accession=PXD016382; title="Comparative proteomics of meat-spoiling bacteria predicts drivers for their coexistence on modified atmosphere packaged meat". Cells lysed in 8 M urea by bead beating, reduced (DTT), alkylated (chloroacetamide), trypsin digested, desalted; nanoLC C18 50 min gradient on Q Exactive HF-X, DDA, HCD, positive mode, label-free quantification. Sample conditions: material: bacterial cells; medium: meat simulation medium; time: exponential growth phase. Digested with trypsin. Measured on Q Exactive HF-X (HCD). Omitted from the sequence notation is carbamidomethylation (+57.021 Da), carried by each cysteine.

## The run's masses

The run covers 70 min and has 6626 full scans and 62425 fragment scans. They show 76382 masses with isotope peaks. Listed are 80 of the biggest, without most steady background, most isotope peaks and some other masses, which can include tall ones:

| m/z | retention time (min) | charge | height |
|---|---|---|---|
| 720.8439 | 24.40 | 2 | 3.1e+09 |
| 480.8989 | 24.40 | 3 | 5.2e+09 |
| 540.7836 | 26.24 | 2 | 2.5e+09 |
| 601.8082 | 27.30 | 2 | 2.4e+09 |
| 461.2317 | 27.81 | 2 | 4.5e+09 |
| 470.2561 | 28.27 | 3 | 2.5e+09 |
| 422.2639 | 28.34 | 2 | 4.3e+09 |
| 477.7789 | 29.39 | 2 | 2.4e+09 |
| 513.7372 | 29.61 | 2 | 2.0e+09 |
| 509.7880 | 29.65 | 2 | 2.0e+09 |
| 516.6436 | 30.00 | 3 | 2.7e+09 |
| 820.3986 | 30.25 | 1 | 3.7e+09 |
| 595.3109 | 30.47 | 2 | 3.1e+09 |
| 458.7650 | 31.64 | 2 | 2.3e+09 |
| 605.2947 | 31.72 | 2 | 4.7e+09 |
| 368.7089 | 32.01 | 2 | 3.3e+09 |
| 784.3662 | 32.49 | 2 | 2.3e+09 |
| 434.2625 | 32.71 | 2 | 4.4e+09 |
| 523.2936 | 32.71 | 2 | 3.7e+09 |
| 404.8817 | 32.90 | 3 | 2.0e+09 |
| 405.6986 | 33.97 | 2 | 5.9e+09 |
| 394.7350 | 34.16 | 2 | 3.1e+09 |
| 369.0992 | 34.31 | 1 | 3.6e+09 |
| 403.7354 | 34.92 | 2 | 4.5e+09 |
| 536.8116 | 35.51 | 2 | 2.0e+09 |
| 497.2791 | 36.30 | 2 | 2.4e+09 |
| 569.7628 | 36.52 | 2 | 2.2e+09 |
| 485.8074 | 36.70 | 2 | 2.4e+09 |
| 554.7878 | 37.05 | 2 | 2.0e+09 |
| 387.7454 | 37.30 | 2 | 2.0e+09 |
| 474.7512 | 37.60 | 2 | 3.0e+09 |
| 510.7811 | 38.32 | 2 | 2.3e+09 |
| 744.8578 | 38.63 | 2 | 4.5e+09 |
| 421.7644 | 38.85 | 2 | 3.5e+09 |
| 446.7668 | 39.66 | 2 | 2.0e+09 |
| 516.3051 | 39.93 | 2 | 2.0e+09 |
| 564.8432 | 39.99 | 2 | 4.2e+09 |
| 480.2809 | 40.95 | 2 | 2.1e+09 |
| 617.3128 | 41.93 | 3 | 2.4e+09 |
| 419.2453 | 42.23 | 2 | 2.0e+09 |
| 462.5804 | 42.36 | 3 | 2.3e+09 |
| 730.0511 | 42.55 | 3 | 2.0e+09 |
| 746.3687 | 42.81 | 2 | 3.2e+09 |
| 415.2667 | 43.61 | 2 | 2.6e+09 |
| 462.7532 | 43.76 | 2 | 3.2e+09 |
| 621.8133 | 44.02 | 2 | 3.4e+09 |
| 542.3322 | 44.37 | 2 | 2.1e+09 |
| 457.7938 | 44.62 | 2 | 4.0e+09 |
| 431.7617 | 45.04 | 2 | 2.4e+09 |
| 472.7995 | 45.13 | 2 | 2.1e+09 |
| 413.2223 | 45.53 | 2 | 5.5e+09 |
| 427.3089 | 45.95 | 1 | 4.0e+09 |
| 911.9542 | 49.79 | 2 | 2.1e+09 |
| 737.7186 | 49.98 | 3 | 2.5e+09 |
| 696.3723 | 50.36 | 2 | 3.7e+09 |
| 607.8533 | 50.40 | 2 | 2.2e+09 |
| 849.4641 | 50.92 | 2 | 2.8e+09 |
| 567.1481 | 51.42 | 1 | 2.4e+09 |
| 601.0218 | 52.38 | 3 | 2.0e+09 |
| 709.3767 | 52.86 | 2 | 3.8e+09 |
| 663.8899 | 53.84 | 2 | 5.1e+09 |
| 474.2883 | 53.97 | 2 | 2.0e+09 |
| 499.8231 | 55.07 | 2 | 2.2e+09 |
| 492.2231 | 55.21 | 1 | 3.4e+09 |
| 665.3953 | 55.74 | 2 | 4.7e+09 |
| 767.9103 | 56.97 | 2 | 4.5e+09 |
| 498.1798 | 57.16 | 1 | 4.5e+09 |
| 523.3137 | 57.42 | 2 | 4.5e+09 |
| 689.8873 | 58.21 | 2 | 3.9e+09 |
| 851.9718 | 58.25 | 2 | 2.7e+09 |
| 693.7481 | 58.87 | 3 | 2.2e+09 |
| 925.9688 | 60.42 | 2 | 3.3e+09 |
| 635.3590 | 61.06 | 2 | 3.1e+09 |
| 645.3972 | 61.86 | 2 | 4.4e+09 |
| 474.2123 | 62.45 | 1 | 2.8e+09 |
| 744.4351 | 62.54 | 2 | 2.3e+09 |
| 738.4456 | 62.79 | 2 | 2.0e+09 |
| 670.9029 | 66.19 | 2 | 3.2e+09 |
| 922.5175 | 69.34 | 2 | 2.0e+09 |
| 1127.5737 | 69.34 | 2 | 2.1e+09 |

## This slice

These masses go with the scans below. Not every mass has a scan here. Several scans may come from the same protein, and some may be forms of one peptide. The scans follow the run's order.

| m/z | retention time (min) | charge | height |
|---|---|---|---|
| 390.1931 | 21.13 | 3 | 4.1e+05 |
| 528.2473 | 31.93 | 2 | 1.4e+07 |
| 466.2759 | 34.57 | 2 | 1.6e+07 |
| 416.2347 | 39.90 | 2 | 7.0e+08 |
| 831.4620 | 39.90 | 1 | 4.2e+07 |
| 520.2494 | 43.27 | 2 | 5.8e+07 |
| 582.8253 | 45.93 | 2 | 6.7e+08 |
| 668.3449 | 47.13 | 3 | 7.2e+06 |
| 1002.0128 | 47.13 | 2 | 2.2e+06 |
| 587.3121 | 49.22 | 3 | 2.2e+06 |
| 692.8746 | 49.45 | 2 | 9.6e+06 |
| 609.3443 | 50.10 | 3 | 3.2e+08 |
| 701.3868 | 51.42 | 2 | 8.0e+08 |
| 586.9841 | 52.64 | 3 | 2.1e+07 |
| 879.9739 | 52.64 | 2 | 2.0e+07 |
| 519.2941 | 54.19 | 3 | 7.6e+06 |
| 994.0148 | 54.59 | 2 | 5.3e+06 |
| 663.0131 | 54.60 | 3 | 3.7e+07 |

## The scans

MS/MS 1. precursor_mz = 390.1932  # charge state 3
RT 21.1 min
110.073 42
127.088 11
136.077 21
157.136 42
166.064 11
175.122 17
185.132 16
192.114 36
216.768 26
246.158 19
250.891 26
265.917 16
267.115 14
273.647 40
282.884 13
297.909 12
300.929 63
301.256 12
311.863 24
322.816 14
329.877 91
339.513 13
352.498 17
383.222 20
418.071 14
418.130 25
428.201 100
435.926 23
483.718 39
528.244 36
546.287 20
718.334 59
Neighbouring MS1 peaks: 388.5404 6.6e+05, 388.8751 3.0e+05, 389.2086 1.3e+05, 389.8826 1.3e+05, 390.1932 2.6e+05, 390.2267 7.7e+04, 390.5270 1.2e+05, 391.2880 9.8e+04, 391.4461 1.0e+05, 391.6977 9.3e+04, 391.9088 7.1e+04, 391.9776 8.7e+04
ID: LAEHGDYHAR, probability 0.99
From: ATP-dependent 6-phosphofructokinase (pfkA, A0AAW9JY02)
Marked peaks:
428.201  y7(2+)
718.334  y6
110.073  imm H
157.136  a2
273.647  y4(2+)
483.718  y8-18(2+)
528.244  y9(2+)
192.114  y3(2+)
136.077  imm Y
546.287  y4
383.222  y3
246.158  y2
352.498  y9(3+)
175.122  y1
185.132  b2
267.115  int(EH)

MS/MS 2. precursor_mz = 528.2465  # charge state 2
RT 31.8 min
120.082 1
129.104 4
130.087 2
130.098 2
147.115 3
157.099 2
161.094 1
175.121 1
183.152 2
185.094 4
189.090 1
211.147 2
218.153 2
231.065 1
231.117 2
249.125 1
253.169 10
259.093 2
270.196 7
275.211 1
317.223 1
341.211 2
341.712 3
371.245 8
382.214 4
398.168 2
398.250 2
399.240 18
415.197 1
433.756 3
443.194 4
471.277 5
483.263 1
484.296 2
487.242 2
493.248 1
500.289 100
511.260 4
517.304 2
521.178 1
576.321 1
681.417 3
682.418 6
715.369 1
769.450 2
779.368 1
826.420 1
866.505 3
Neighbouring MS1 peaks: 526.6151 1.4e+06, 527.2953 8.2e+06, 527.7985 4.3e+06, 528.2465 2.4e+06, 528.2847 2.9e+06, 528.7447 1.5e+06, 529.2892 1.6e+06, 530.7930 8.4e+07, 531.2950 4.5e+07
ID: EFDM(+15.99)AEVAK, probability 0.90
From: ATP-dependent 6-phosphofructokinase (pfkA, A0AAW9JY02)
Marked peaks:
129.104  y1-18
147.115  y1
130.087  y1-17
218.153  y2
517.304  y5
120.082  imm F
249.125  a2
779.368  y7
317.223  y3
715.369  y7-64
521.178  b4-18

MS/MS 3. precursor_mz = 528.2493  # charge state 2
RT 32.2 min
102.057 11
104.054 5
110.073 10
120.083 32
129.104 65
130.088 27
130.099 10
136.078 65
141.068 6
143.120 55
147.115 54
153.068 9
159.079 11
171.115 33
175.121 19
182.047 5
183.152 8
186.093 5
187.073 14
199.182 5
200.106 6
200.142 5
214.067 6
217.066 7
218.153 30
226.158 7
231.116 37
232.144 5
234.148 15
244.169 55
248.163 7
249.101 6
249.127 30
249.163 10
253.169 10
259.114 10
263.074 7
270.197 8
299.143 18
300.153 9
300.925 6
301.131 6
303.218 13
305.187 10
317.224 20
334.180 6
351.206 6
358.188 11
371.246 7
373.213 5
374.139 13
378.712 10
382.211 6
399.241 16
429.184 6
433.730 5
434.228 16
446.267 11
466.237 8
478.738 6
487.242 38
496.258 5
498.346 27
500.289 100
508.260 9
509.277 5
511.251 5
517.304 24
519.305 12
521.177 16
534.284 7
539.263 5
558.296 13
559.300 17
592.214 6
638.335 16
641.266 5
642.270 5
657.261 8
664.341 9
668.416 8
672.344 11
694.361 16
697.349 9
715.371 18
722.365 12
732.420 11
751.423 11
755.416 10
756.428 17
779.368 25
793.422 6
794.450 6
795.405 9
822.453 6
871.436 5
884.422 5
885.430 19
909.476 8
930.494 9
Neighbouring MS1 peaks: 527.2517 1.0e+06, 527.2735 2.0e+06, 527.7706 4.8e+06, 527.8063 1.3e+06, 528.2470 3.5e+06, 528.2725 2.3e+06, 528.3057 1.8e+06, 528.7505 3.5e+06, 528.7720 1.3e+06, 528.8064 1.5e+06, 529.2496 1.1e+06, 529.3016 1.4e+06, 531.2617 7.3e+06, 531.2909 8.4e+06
Same precursor as scan 2 and at about the same time. Recurring here: that scan's y1, y2, y3, y5 and y7.
ID: EFDM(+15.99)AEVAK, probability 0.99
From: ATP-dependent 6-phosphofructokinase (pfkA, A0AAW9JY02)
Marked peaks:
129.104  y1-18
147.115  y1
120.083  imm F
218.153  y2
249.127  a2
130.088  y1-17
779.368  y7
517.304  y5
317.224  y3
715.371  y7-64
521.177  b4-18
374.139  b3-18
102.057  a1
446.267  y4
259.114  b2-18
664.341  y6
592.214  b5-18
104.054  imm M
200.142  y2-18

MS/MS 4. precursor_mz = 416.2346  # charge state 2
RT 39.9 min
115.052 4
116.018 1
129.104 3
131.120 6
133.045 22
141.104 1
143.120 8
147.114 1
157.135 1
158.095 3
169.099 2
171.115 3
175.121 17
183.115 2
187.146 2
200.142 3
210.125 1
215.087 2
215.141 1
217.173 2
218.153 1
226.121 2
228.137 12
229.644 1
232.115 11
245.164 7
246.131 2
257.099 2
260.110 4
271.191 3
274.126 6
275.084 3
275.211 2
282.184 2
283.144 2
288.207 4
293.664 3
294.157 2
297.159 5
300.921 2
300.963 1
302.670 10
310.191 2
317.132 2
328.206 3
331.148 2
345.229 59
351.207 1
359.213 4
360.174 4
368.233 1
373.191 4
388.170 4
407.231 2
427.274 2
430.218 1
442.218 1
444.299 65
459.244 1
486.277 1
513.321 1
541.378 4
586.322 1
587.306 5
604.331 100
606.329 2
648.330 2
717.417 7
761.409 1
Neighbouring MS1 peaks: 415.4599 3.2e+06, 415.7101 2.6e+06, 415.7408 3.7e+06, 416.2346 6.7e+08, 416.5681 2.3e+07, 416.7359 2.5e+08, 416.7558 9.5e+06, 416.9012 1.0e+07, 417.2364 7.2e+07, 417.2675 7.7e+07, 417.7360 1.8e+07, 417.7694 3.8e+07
ID: GGLCVGIR, probability 0.99
From: ATP-dependent 6-phosphofructokinase (pfkA, A0AAW9JY02)
Marked peaks:
604.331  y5
444.299  y4
345.229  y3
133.045  imm C(cam)
175.121  y1
228.137  b3
232.115  int(CV-28)
302.670  y5(2+)
143.120  int(GL-28)
717.417  y6
274.126  int(LC)
587.306  y5-17
260.110  int(CV)
388.170  b4
115.052  b2
288.207  y2
360.174  a4
359.213  y6(2+)
328.206  y3-17
171.115  int(GL)
158.095  y1-17
200.142  a3
427.274  y4-17
317.132  int(CVG)
246.131  int(LC-28)
294.157  y5-17(2+)
407.231  precursor-18(2+)
331.148  int(GLC)
430.218  int(GLCV)
210.125  b3-18

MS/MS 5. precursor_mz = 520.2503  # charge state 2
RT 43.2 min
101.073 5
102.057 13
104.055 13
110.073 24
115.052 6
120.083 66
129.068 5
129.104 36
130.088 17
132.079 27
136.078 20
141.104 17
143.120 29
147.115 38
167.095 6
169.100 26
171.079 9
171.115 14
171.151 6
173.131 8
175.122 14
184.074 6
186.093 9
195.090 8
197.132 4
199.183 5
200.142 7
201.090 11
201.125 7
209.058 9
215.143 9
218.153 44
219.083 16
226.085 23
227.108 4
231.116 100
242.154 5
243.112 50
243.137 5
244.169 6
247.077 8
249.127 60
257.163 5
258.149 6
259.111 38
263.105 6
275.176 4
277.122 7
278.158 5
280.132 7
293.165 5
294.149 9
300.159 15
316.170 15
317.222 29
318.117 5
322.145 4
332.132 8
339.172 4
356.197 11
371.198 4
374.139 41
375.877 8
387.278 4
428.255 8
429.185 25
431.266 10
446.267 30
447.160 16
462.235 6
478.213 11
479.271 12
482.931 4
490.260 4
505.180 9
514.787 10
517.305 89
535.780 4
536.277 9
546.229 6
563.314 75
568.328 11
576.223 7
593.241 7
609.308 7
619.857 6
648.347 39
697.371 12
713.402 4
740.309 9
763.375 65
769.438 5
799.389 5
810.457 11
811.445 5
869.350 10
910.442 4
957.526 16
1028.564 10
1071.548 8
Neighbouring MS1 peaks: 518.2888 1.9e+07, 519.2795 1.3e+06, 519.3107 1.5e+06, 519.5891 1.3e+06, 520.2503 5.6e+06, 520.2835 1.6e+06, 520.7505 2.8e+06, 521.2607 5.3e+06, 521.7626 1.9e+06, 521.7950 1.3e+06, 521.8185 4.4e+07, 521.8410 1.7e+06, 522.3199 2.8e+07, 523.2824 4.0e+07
Compared with scan 2, the neutral mass is about 15.99 Da lighter. Shared peaks include that scan's y1, y2, y3 and y5. Shifted by that mass: that scan's y7 to 763.375.
ID: EFDMAEVAK, probability 0.99
From: ATP-dependent 6-phosphofructokinase (pfkA, A0AAW9JY02)
Marked peaks:
517.305  y5
120.083  imm F
763.375  y7
249.127  a2
218.153  y2
374.139  b3-18
648.347  y6
147.115  y1
259.111  b2-18
129.104  y1-18
446.267  y4
317.222  y3
130.088  y1-17
447.160  int(DMAE)
300.159  int(AEV)
102.057  a1
104.055  imm M
505.180  b4-18
428.255  y4-18
332.132  int(MAE)
277.122  b2
200.142  y2-18
201.125  y2-17
576.223  b5-18
318.117  int(DMA)
910.442  y8
371.198  int(AEVA)

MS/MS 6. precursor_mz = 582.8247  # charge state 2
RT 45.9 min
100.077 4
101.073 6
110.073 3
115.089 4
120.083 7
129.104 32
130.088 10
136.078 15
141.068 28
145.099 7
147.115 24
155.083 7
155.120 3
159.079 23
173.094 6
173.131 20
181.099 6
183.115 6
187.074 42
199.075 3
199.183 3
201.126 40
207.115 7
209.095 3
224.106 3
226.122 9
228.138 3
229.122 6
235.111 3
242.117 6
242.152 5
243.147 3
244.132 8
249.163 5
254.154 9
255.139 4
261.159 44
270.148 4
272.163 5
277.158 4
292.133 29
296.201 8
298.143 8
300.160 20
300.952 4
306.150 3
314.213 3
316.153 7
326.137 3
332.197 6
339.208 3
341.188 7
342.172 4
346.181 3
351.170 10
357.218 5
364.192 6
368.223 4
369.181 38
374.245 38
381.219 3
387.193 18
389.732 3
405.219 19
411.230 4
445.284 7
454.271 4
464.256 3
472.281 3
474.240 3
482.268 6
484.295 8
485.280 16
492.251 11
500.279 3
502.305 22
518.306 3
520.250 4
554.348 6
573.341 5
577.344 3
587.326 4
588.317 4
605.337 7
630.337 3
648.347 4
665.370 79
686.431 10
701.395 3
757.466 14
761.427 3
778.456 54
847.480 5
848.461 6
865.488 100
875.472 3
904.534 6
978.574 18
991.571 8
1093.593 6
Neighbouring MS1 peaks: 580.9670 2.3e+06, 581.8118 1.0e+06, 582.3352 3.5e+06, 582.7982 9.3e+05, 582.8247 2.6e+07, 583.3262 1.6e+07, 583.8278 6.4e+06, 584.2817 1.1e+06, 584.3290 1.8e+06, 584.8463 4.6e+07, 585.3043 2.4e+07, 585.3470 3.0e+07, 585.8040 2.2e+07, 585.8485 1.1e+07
ID: ADLSLYQLNK, probability 0.99
From: ATP-dependent 6-phosphofructokinase (pfkA, A0AAW9JY02)
Marked peaks:
865.488  y7
665.370  y5
778.456  y6
261.159  y2
187.074  b2
201.126  int(LS)
369.181  b4-18
374.245  y3
129.104  y1-18
292.133  int(YQ)
147.115  y1
159.079  a2
502.305  y4
173.131  int(LS-28)
300.160  b3
405.219  int(LYQ)
978.574  y8
387.193  b4
485.280  y4-17
136.078  imm Y
492.251  int(SLYQ)
130.088  y1-17
484.295  y4-18
244.132  y2-17
296.201  int(LSL-18)
298.143  int(DLS-18)
316.153  int(DLS)
229.122  int(DL)
848.461  y7-17
364.192  int(SLY)
101.073  imm Q
1093.593  y9
482.268  b5-18
183.115  int(LS-18)
249.163  int(LY-28)
847.480  y7-18
272.163  a3
242.152  int(QL)
357.218  y3-17
648.347  y5-17
277.158  int(LY)
346.181  int(SLY-18)
500.279  b5
472.281  a5
381.219  y6-17(2+)
314.213  int(LSL)
243.147  y2-18
518.306  int(LYQL)
761.427  y6-17
389.732  y6(2+)
228.138  int(LN)

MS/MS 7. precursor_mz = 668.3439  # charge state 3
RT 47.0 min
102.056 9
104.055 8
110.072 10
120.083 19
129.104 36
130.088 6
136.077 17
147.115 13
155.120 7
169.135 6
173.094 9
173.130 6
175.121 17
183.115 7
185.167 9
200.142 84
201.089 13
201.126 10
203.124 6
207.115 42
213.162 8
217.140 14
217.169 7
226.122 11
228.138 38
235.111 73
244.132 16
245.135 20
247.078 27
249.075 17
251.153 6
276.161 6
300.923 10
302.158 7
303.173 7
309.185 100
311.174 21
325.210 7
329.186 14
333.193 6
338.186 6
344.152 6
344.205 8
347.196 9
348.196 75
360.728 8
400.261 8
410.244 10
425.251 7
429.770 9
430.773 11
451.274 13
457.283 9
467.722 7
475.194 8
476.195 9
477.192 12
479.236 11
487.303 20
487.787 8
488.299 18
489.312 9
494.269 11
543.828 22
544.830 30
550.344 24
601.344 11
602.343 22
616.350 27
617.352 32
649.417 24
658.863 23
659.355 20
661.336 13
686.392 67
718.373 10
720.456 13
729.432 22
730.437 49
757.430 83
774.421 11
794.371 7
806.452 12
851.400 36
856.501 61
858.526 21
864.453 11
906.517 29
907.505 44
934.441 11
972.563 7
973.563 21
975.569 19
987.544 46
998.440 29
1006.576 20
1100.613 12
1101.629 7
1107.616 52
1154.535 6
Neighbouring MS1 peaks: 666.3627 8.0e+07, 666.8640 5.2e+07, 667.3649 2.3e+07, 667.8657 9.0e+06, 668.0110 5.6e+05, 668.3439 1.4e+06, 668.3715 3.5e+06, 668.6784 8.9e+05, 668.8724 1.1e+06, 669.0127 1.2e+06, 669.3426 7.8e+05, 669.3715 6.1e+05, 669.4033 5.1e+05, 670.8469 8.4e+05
ID: HSLIVVAEGVM(+15.99)GGNEFAEK, probability 0.99
From: ATP-dependent 6-phosphofructokinase (pfkA, A0AAW9JY02)
Marked peaks:
851.400  y8
129.104  y1-18
998.440  y9
906.517  b9
550.344  b5
649.417  b6
120.083  imm F
329.186  y3-18
147.115  y1
451.274  b4
720.456  b7
494.269  y4
934.441  y9-64
110.072  imm H
102.056  imm E
347.196  y3
104.055  imm M
360.728  b7(2+)
794.371  y7
325.210  b6(2+)
425.251  b8(2+)
276.161  y2
1154.535  y11
338.186  b3
130.088  y1-17
Probable second peptide in the scan: NITVTTTFGPGVK [z=2] - b2 228.138, y4 400.261, y5 457.283, y8 806.452, y9 907.505, y10 1006.576, y11 1107.616

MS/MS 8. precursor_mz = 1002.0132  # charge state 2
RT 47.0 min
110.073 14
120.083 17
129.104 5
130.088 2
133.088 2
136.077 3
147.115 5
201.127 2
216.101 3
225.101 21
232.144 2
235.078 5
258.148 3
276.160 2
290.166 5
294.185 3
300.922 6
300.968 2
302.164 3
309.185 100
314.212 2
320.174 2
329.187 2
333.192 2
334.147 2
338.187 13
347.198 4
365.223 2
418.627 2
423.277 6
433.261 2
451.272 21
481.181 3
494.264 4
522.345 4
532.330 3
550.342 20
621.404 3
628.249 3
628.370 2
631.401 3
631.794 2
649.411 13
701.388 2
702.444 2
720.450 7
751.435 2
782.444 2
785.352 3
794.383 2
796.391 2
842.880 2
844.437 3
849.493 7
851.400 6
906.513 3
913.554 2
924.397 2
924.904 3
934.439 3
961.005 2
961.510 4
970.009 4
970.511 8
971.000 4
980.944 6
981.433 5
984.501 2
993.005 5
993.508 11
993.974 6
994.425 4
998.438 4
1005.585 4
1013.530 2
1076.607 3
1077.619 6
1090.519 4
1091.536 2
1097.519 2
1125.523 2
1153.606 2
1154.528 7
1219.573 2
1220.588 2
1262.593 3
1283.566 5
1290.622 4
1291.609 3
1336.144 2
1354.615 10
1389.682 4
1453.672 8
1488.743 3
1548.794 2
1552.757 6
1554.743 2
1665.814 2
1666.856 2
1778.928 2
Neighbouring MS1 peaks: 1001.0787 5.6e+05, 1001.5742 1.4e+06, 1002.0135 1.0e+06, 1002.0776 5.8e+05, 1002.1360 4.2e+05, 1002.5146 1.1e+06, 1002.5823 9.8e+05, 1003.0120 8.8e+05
Same neutral mass as scan 7, at another charge and at about the same time. Recurring here: that scan's y1, y2, y3, y4, y7, y8, y9 and y11.
ID: HSLIVVAEGVM(+15.99)GGNEFAEK, probability 0.99
From: ATP-dependent 6-phosphofructokinase (pfkA, A0AAW9JY02)
Marked peaks:
225.101  b2
451.272  b4
550.342  b5
120.083  imm F
110.073  imm H
338.187  b3
649.411  b6
993.508  precursor-18(2+) isotope
1354.615  y13
1453.672  y14
970.511  precursor-64(2+) isotope
720.450  b7
849.493  b8
1154.528  y11
1552.757  y15
423.277  a4
851.400  y8
993.005  precursor-18(2+)
129.104  y1-18
1283.566  y12
147.115  y1
1005.585  b10
970.009  precursor-64(2+)
494.264  y4
998.438  y9
347.198  y3
1389.682  y14-64
522.345  a5
906.513  b9
532.330  b5-18
1488.743  y15-64
258.148  y2-18
631.401  b6-18
934.439  y9-64
1219.573  y12-64
320.174  b3-18
314.212  int(SLI)
130.088  y1-17
1778.928  y17
433.261  b4-18
201.127  int(SL)
329.187  y3-18
276.160  y2
702.444  b7-18
794.383  y7

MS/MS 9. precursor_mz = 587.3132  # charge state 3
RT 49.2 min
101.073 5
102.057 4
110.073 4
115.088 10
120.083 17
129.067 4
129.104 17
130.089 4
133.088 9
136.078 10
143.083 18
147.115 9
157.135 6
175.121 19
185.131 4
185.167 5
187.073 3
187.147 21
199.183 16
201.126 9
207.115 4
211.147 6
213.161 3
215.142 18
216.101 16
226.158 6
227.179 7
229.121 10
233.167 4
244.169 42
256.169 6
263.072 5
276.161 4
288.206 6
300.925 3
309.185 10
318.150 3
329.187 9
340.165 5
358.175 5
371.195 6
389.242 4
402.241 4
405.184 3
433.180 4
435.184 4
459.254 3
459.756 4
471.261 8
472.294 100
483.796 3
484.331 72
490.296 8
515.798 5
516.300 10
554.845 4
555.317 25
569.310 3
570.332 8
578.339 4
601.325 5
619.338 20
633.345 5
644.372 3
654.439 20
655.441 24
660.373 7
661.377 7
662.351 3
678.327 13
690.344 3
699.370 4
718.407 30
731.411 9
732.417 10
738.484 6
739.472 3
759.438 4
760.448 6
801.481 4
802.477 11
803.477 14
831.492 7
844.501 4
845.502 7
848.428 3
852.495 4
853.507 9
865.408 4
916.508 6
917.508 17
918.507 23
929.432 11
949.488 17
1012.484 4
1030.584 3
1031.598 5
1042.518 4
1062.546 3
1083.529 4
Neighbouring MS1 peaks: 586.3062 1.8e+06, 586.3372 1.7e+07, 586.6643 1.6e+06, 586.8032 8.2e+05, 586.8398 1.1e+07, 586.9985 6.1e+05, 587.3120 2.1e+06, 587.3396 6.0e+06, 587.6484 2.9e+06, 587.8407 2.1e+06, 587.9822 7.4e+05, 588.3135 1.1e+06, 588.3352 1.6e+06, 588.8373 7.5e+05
ID: DNKIVEN(+0.98)DIVETLEK, probability 0.90
From: ATP-dependent 6-phosphofructokinase (pfkA, A0AAW9JY02)
Marked peaks:
718.407  y6
619.338  y5
129.104  y1-18
929.432  b8
147.115  y1
490.296  y4
471.261  b4
570.332  b5
831.492  y7
601.325  y5-18
340.165  b3-18
358.175  b3
1042.518  b9
276.161  y2
102.057  imm E
130.089  y1-17
389.242  y3
699.370  b6

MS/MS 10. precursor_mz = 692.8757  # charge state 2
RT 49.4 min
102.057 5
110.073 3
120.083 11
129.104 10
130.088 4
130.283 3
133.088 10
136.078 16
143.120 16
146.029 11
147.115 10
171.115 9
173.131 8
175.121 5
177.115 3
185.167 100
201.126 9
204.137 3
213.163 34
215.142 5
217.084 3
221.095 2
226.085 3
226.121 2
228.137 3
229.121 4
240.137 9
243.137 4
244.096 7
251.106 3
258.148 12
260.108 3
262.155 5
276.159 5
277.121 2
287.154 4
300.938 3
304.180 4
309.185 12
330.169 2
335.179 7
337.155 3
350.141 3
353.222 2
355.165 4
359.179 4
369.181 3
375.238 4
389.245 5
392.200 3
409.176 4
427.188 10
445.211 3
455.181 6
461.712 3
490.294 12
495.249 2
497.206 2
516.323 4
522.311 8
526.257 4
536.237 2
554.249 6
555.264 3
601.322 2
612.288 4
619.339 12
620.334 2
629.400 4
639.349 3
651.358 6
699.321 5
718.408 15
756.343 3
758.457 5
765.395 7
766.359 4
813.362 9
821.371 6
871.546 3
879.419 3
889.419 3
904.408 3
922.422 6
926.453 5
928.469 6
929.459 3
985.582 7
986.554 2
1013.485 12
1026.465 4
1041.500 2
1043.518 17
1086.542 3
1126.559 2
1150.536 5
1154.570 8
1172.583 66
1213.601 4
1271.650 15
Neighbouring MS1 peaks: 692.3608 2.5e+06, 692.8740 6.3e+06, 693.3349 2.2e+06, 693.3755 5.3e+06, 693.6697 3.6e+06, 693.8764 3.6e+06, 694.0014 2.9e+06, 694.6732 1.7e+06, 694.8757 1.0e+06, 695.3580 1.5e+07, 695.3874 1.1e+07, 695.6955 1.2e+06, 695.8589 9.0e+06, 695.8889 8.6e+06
Relative to scan 9, the neutral mass is about 375.18 Da lighter. The peaks in common include scan 9's y1, y2, y3, y4, y5 and y6. Moved by the same mass: that scan's b8 to 554.249 (b5 here).
ID: IVEN(-17.03)DIVETLEK, probability 0.70
From: ATP-dependent 6-phosphofructokinase (pfkA, A0AAW9JY02), if the peptide is right
Marked peaks:
185.167  a2
1172.583  y10
213.163  b2
718.408  y6
1271.650  y11
619.339  y5
258.148  y2-18
490.294  y4
129.104  y1-18
147.115  y1
201.126  int(VE-28)
1154.570  y10-18
455.181  int(EN(-17.03)DI)
554.249  b5
276.159  y2
215.142  int(TL)
389.245  y3
102.057  imm E
130.088  y1-17
229.121  int(VE)
243.137  int(LE)
526.257  a5
601.322  y5-18
330.169  int(VET)
536.237  b5-18

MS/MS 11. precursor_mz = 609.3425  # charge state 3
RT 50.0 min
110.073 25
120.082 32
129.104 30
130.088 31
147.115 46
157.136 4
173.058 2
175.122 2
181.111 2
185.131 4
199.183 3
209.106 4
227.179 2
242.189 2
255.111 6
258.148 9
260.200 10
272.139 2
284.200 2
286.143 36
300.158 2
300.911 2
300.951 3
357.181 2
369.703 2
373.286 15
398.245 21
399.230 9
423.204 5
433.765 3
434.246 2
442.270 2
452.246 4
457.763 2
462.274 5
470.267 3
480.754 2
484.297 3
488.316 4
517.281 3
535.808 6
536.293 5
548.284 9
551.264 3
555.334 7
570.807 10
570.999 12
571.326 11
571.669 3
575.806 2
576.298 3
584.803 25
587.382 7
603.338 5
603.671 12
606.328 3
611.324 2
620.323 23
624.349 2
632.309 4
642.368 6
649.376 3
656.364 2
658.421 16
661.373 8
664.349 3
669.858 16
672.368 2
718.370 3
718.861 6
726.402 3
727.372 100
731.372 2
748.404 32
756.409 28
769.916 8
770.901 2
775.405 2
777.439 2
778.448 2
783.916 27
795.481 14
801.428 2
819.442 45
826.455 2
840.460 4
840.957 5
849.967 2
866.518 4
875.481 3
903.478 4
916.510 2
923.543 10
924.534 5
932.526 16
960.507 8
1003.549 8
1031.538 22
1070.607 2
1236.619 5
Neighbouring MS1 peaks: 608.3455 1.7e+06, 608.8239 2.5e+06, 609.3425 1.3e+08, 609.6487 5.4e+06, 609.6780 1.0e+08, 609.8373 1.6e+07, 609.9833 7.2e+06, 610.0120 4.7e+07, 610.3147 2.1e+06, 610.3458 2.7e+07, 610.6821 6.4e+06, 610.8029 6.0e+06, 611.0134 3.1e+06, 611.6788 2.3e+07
ID: DRVLASNFGAHAVDLLK, probability 0.99
From: ATP-dependent 6-phosphofructokinase (pfkA, A0AAW9JY02)
Marked peaks:
727.372  b14(2+)
147.115  y1
286.143  int(AVD)
120.082  imm F
130.088  y1-17
129.104  y1-18
756.409  b7
783.916  b15(2+)
110.073  imm H
584.803  b11(2+)
620.323  b12(2+)
1031.538  b10
398.245  y7(2+)
658.421  y6
669.858  b13(2+)
373.286  y3
795.481  y7
603.671  precursor-17(3+)
570.999  y16(3+)
260.200  y2
923.543  y9
399.230  int(AVDL)
1003.549  a10
960.507  b9
587.382  y5
555.334  b5
255.111  b2-17
642.368  b6
718.861  b14-17(2+)
535.808  y10(2+)
603.338  precursor-18(3+)
423.204  int(HAVD)
462.274  y9(2+)
840.957  b16(2+) isotope
185.131  int(LA)
209.106  int(AH)
157.136  int(LA-28)
866.518  y8
840.460  b16(2+)
903.478  b8
488.316  y4
452.246  b8(2+)
433.765  y8(2+)
199.183  int(LL-28)
875.481  a8
718.370  b14-18(2+)
484.297  b4
1070.607  y10
775.405  b15-17(2+)
227.179  int(LL)
272.139  b2
624.349  b6-18
181.111  int(AH-28)
242.189  y2-18
369.703  b7-18(2+)
778.448  y7-17
480.754  b9(2+)
284.200  int(VLA)
611.324  b12-18(2+)

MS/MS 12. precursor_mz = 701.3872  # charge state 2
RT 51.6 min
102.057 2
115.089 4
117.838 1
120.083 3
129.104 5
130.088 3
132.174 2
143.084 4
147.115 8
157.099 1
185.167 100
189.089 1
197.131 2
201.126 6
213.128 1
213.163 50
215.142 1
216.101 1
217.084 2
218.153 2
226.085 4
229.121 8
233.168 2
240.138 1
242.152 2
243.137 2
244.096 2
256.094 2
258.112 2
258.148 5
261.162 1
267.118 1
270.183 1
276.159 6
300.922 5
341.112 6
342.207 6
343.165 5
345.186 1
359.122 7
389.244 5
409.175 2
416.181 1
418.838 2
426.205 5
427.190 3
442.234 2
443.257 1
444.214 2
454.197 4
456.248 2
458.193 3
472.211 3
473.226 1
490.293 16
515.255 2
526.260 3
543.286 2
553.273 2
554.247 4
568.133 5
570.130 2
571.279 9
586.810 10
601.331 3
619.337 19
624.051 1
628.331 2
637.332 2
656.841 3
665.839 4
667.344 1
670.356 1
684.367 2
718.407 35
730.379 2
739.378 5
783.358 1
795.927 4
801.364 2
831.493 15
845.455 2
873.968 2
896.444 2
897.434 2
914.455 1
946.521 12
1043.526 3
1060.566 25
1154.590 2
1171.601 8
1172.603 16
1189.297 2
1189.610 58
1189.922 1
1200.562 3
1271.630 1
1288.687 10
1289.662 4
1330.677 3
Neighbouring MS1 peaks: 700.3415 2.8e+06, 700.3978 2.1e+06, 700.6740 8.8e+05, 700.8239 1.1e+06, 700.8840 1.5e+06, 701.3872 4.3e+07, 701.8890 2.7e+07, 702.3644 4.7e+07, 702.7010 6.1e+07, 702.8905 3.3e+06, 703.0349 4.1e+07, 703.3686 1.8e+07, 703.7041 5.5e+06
Against scan 9, this peptide measures about 358.16 Da lighter. Shared peaks include scan 9's y1, y2, y3, y4, y5, y6 and y7. Shifted by that mass: scan 9's b8 to 571.279 (b5 here), b9 to 684.367 (b6 here).
ID: IVENDIVETLEK, probability 0.99
From: ATP-dependent 6-phosphofructokinase (pfkA, A0AAW9JY02)
Marked peaks:
185.167  a2
1189.610  y10
213.163  b2
718.407  y6
1060.566  y9
619.337  y5
490.293  y4
831.493  y7
946.521  y8
1288.687  y11
571.279  b5
1171.601  y10-18
229.121  int(VE)
147.115  y1
359.122  int(END)
341.112  int(END-18)
342.207  b3
276.159  y2
201.126  int(VE-28)
258.148  y2-18
343.165  int(VEN)
389.244  y3
129.104  y1-18
226.085  int(EN-18)
601.331  y5-18
130.088  y1-17
458.193  int(VEND)
472.211  int(ENDI)
102.057  imm E
553.273  b5-18
442.234  int(NDIV)
244.096  int(EN)
543.286  a5
684.367  b6
456.248  b4
243.137  int(LE)
197.131  int(TL-18)
667.344  b6-17
443.257  int(IVET)
215.142  int(TL)
216.101  int(EN-28)
Probable second peptide in the scan: AADTGVLFGTPTEHEITFAK [z=3] - b2 143.084, y2 218.153, b3 258.112, b5 416.181, b6 515.255, y10 1172.603, y12 1330.677

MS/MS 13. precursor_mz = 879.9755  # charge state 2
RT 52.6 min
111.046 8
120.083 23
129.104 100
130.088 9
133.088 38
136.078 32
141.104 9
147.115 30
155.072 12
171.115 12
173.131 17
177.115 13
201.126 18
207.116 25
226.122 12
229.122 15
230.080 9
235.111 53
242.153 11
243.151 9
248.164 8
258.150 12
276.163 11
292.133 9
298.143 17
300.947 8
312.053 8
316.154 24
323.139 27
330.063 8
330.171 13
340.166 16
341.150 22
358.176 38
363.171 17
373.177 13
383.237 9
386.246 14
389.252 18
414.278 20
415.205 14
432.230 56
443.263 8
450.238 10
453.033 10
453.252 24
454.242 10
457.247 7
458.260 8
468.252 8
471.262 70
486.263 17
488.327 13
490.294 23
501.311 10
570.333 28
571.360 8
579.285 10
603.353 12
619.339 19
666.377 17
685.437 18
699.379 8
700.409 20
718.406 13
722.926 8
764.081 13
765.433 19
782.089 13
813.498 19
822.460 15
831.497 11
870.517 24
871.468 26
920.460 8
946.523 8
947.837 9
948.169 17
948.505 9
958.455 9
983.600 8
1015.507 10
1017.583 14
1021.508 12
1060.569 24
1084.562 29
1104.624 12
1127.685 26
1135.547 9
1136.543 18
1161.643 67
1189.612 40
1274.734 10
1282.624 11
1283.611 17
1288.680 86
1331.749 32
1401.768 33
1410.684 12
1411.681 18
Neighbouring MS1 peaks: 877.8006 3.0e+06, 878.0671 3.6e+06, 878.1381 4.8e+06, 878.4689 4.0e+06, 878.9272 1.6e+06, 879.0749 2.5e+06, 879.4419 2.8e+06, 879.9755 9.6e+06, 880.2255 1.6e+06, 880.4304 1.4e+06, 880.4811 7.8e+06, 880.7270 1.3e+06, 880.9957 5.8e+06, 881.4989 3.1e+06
Compared with scan 9, the neutral mass is about 0.98 Da lighter. The peaks in common include that scan's b5, b6, y1, y2, y4, y5, y6 and y7.
ID: DNKIVENDIVETLEK, probability 0.99
From: ATP-dependent 6-phosphofructokinase (pfkA, A0AAW9JY02)
Marked peaks:
129.104  y1-18
1288.680  y11
471.262  b4
1189.612  y10
358.176  b3
1401.768  y12
147.115  y1
570.333  b5
1060.569  y9
453.252  b4-18
490.294  y4
341.150  b3-17
619.339  y5
765.433  y13(2+)
340.166  b3-18
822.460  y14(2+)
718.406  y6
330.171  int(VET)
258.150  y2-18
276.163  y2
831.497  y7
130.088  y1-17
230.080  b2
699.379  b6
946.523  y8
Probable second peptide in the scan: LDSIGIGSFGPIDVNKK [z=2] - b2 229.122, b3 316.154, b5 486.263, y4 488.327, y5 603.353, y7 813.498, y8 870.517, y9 1017.583, y10 1104.624, y11 1161.643, y12 1274.734, y13 1331.749

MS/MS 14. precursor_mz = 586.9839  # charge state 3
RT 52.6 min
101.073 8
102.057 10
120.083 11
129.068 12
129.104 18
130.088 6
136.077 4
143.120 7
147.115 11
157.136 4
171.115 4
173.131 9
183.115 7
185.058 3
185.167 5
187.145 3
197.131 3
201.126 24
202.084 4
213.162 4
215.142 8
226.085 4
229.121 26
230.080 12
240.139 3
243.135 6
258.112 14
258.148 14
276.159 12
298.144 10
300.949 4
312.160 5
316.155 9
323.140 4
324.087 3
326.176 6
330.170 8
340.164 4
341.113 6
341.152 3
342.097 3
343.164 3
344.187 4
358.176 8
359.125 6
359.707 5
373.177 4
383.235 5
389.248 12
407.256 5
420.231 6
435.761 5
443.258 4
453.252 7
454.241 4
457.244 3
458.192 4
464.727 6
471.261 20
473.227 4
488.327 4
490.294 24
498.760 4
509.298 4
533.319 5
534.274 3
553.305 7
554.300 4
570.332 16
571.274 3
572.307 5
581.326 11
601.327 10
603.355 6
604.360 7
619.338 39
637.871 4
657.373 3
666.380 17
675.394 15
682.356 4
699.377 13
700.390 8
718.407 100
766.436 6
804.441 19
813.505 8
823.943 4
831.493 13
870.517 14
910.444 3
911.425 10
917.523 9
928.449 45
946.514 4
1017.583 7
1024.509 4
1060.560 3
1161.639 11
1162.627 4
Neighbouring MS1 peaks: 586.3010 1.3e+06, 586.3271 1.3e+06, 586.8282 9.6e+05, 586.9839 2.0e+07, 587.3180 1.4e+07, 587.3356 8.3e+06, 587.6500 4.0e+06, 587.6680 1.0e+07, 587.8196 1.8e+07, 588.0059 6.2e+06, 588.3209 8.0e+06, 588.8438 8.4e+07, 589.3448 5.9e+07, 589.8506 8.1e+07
The same neutral mass as scan 13, at another charge and at about the same time. Shared peaks include scan 13's y1, y2, y4, y5, y6, y7, y8 and y9.
ID: DNKIVENDIVETLEK, probability 0.99
From: ATP-dependent 6-phosphofructokinase (pfkA, A0AAW9JY02)
Marked peaks:
718.407  y6
928.449  b8
619.338  y5
229.121  int(VE)
201.126  int(VE-28)
490.294  y4
471.261  b4
129.104  y1-18
570.332  b5
258.148  y2-18
699.377  b6
831.493  y7
276.159  y2
230.080  b2
389.248  y3
147.115  y1
601.327  y5-18
102.057  imm E
911.425  b8-17
358.176  b3
330.170  int(VET)
700.390  y6-18
215.142  int(TL)
553.305  b5-17
453.252  b4-18
326.176  int(ETL-18)
359.125  int(END)
341.113  int(END-18)
243.135  int(LE)
464.727  b8(2+)
130.088  y1-17
185.167  int(IV-28)
312.160  int(VET-18)
359.707  y6(2+)
458.192  int(VEND)
344.187  int(ETL)
340.164  b3-18
682.356  b6-17
202.084  a2
946.514  y8
473.227  int(ETLE)
443.258  int(IVET)
1024.509  b9-17
213.162  int(IV)
187.145  int(TL-28)
197.131  int(TL-18)
341.152  b3-17
343.164  int(VEN)
1060.560  y9
910.444  b8-18
Probable second peptide in the scan: GAELEAAIAAMK [z=2] - b2 129.068, b3 258.112, y4 420.231, y5 533.319, y6 604.360, y7 675.394, y8 804.441, y9 917.523

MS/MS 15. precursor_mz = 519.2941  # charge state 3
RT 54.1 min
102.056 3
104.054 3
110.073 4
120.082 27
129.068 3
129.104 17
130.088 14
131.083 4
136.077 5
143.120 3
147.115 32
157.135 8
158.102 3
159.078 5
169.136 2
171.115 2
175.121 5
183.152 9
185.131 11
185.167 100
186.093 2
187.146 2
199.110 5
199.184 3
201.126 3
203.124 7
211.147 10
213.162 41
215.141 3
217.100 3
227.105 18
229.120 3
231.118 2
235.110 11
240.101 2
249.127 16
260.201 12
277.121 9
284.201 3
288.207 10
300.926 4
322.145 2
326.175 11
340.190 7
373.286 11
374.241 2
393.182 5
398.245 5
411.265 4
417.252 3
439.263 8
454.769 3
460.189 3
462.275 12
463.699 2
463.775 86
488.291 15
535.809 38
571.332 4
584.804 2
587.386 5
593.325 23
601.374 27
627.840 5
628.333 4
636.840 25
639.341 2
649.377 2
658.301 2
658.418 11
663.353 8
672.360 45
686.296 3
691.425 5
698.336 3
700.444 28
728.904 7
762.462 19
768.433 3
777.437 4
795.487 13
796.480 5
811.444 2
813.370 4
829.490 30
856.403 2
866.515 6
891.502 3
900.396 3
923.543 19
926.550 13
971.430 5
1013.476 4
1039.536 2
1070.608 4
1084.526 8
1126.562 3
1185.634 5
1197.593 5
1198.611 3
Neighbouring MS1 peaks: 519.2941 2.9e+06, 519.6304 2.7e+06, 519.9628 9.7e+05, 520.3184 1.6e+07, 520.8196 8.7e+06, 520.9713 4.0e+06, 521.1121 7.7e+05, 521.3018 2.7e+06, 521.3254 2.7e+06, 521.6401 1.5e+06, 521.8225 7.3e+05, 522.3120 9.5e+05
Relative to scan 11, this peptide measures about 270.15 Da lighter. The peaks in common include scan 11's y6, y7, y7(2+), y8, y9, y9(2+), y10 and y10(2+).
ID: VLASN(+0.98)FGAHAVDLLK, probability 0.99
From: ATP-dependent 6-phosphofructokinase (pfkA, A0AAW9JY02)
Marked peaks:
185.167  a2
672.360  y13(2+)
213.162  b2
535.809  y10(2+)
147.115  y1
120.082  imm F
636.840  y12(2+)
593.325  y11(2+)
923.543  y9
129.104  y1-18
130.088  y1-17
795.487  y7
462.275  y9(2+)
260.201  y2
373.286  y3
658.418  y6
185.131  int(LA)
157.135  int(LA-28)
663.353  y13-18(2+)
728.904  y14(2+)
866.515  y8
587.386  y5
398.245  y7(2+)
159.078  int(AS)
627.840  y12-18(2+)
1185.634  y11
131.083  int(AS-28)
628.333  y12-17(2+)
110.073  imm H
1070.608  y10
229.120  int(DL)
201.126  int(DL-28)
284.201  b3
143.120  int(AV-28)
129.068  int(GA)
187.146  y3(2+)
171.115  int(AV)

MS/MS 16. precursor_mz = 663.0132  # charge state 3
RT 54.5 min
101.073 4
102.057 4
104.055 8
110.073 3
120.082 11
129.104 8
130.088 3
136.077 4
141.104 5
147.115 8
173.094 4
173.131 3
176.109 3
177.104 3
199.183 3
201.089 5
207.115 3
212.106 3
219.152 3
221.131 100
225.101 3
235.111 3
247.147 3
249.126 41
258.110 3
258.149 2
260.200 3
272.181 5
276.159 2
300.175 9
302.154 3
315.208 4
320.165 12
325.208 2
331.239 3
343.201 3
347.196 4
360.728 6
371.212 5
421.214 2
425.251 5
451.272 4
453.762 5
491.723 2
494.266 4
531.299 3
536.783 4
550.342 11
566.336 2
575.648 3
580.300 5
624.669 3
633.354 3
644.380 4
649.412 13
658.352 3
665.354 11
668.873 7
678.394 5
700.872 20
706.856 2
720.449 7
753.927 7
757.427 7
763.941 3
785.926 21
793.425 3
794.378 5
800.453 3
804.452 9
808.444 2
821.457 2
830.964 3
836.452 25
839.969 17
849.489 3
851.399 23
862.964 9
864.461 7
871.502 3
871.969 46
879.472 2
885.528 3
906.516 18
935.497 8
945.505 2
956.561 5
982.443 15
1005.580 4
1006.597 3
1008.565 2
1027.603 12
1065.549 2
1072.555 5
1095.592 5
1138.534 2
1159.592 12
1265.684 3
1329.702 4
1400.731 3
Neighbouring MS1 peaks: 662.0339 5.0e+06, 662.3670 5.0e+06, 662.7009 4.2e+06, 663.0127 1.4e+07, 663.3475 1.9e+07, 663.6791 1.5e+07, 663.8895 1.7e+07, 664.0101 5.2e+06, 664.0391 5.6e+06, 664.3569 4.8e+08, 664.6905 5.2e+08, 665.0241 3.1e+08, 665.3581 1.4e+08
Compared with scan 7, the neutral mass is about 15.99 Da lighter. Recurring here: that scan's b8(2+), b9, y1, y2, y3, y4, y7 and y8. Moved by the same mass: that scan's y9 to 982.443, y11 to 1138.534.
ID: HSLIVVAEGVMGGNEFAEK, probability 0.99
From: ATP-dependent 6-phosphofructokinase (pfkA, A0AAW9JY02)
Marked peaks:
851.399  y8
906.516  b9
982.443  y9
649.412  b6
120.082  imm F
550.342  b5
104.055  imm M
147.115  y1
129.104  y1-18
720.449  b7
360.728  b7(2+)
794.378  y7
453.762  b9(2+)
425.251  b8(2+)
102.057  imm E
1005.580  b10
347.196  y3
494.266  y4
451.272  b4
110.073  imm H
130.088  y1-17
225.101  b2
258.110  int(AEG)
849.489  b8
258.149  y2-18
491.723  y9(2+)
1138.534  y11
276.159  y2
325.208  b6(2+)
Probable second peptide in the scan: LWAAQLINAAQK [z=2] - b2 300.175, b3 371.212, y5 531.299, y6 644.380, y8 885.528, y9 956.561, y10 1027.603

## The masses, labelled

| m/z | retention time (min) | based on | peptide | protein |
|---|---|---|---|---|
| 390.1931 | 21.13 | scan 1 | LAEHGDYHAR | pfkA |
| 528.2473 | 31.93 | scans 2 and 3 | EFDM(+15.99)AEVAK | pfkA |
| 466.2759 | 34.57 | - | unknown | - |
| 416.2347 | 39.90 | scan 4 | GGLCVGIR | pfkA |
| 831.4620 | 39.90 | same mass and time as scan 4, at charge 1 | GGLCVGIR | pfkA |
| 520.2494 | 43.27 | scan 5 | EFDMAEVAK | pfkA |
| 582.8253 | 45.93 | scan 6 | ADLSLYQLNK | pfkA |
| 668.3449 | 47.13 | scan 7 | HSLIVVAEGVM(+15.99)GGNEFAEK | pfkA |
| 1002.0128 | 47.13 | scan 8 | HSLIVVAEGVM(+15.99)GGNEFAEK | pfkA |
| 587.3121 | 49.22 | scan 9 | DNKIVEN(+0.98)DIVETLEK | pfkA |
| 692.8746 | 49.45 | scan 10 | IVEN(-17.03)DIVETLEK (uncertain) | pfkA, if the peptide is right |
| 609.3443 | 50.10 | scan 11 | DRVLASNFGAHAVDLLK | pfkA |
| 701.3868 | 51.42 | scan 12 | IVENDIVETLEK | pfkA |
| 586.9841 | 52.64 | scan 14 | DNKIVENDIVETLEK | pfkA |
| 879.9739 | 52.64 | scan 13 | DNKIVENDIVETLEK | pfkA |
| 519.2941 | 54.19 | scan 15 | VLASN(+0.98)FGAHAVDLLK | pfkA |
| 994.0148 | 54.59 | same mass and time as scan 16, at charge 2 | HSLIVVAEGVMGGNEFAEK | pfkA |
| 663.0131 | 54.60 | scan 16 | HSLIVVAEGVMGGNEFAEK | pfkA |

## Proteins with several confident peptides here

- Scans 1, 2, 3, 4, 5, 6, 7, 8, 9, 11, 12, 13, 14, 15 and 16: 9 peptides of ATP-dependent 6-phosphofructokinase (pfkA, A0AAW9JY02). These scans cover residues 195-203, 215-243, 260-276, 280-302 and 307-316 of its 320 residues. Scan 10 may belong here too.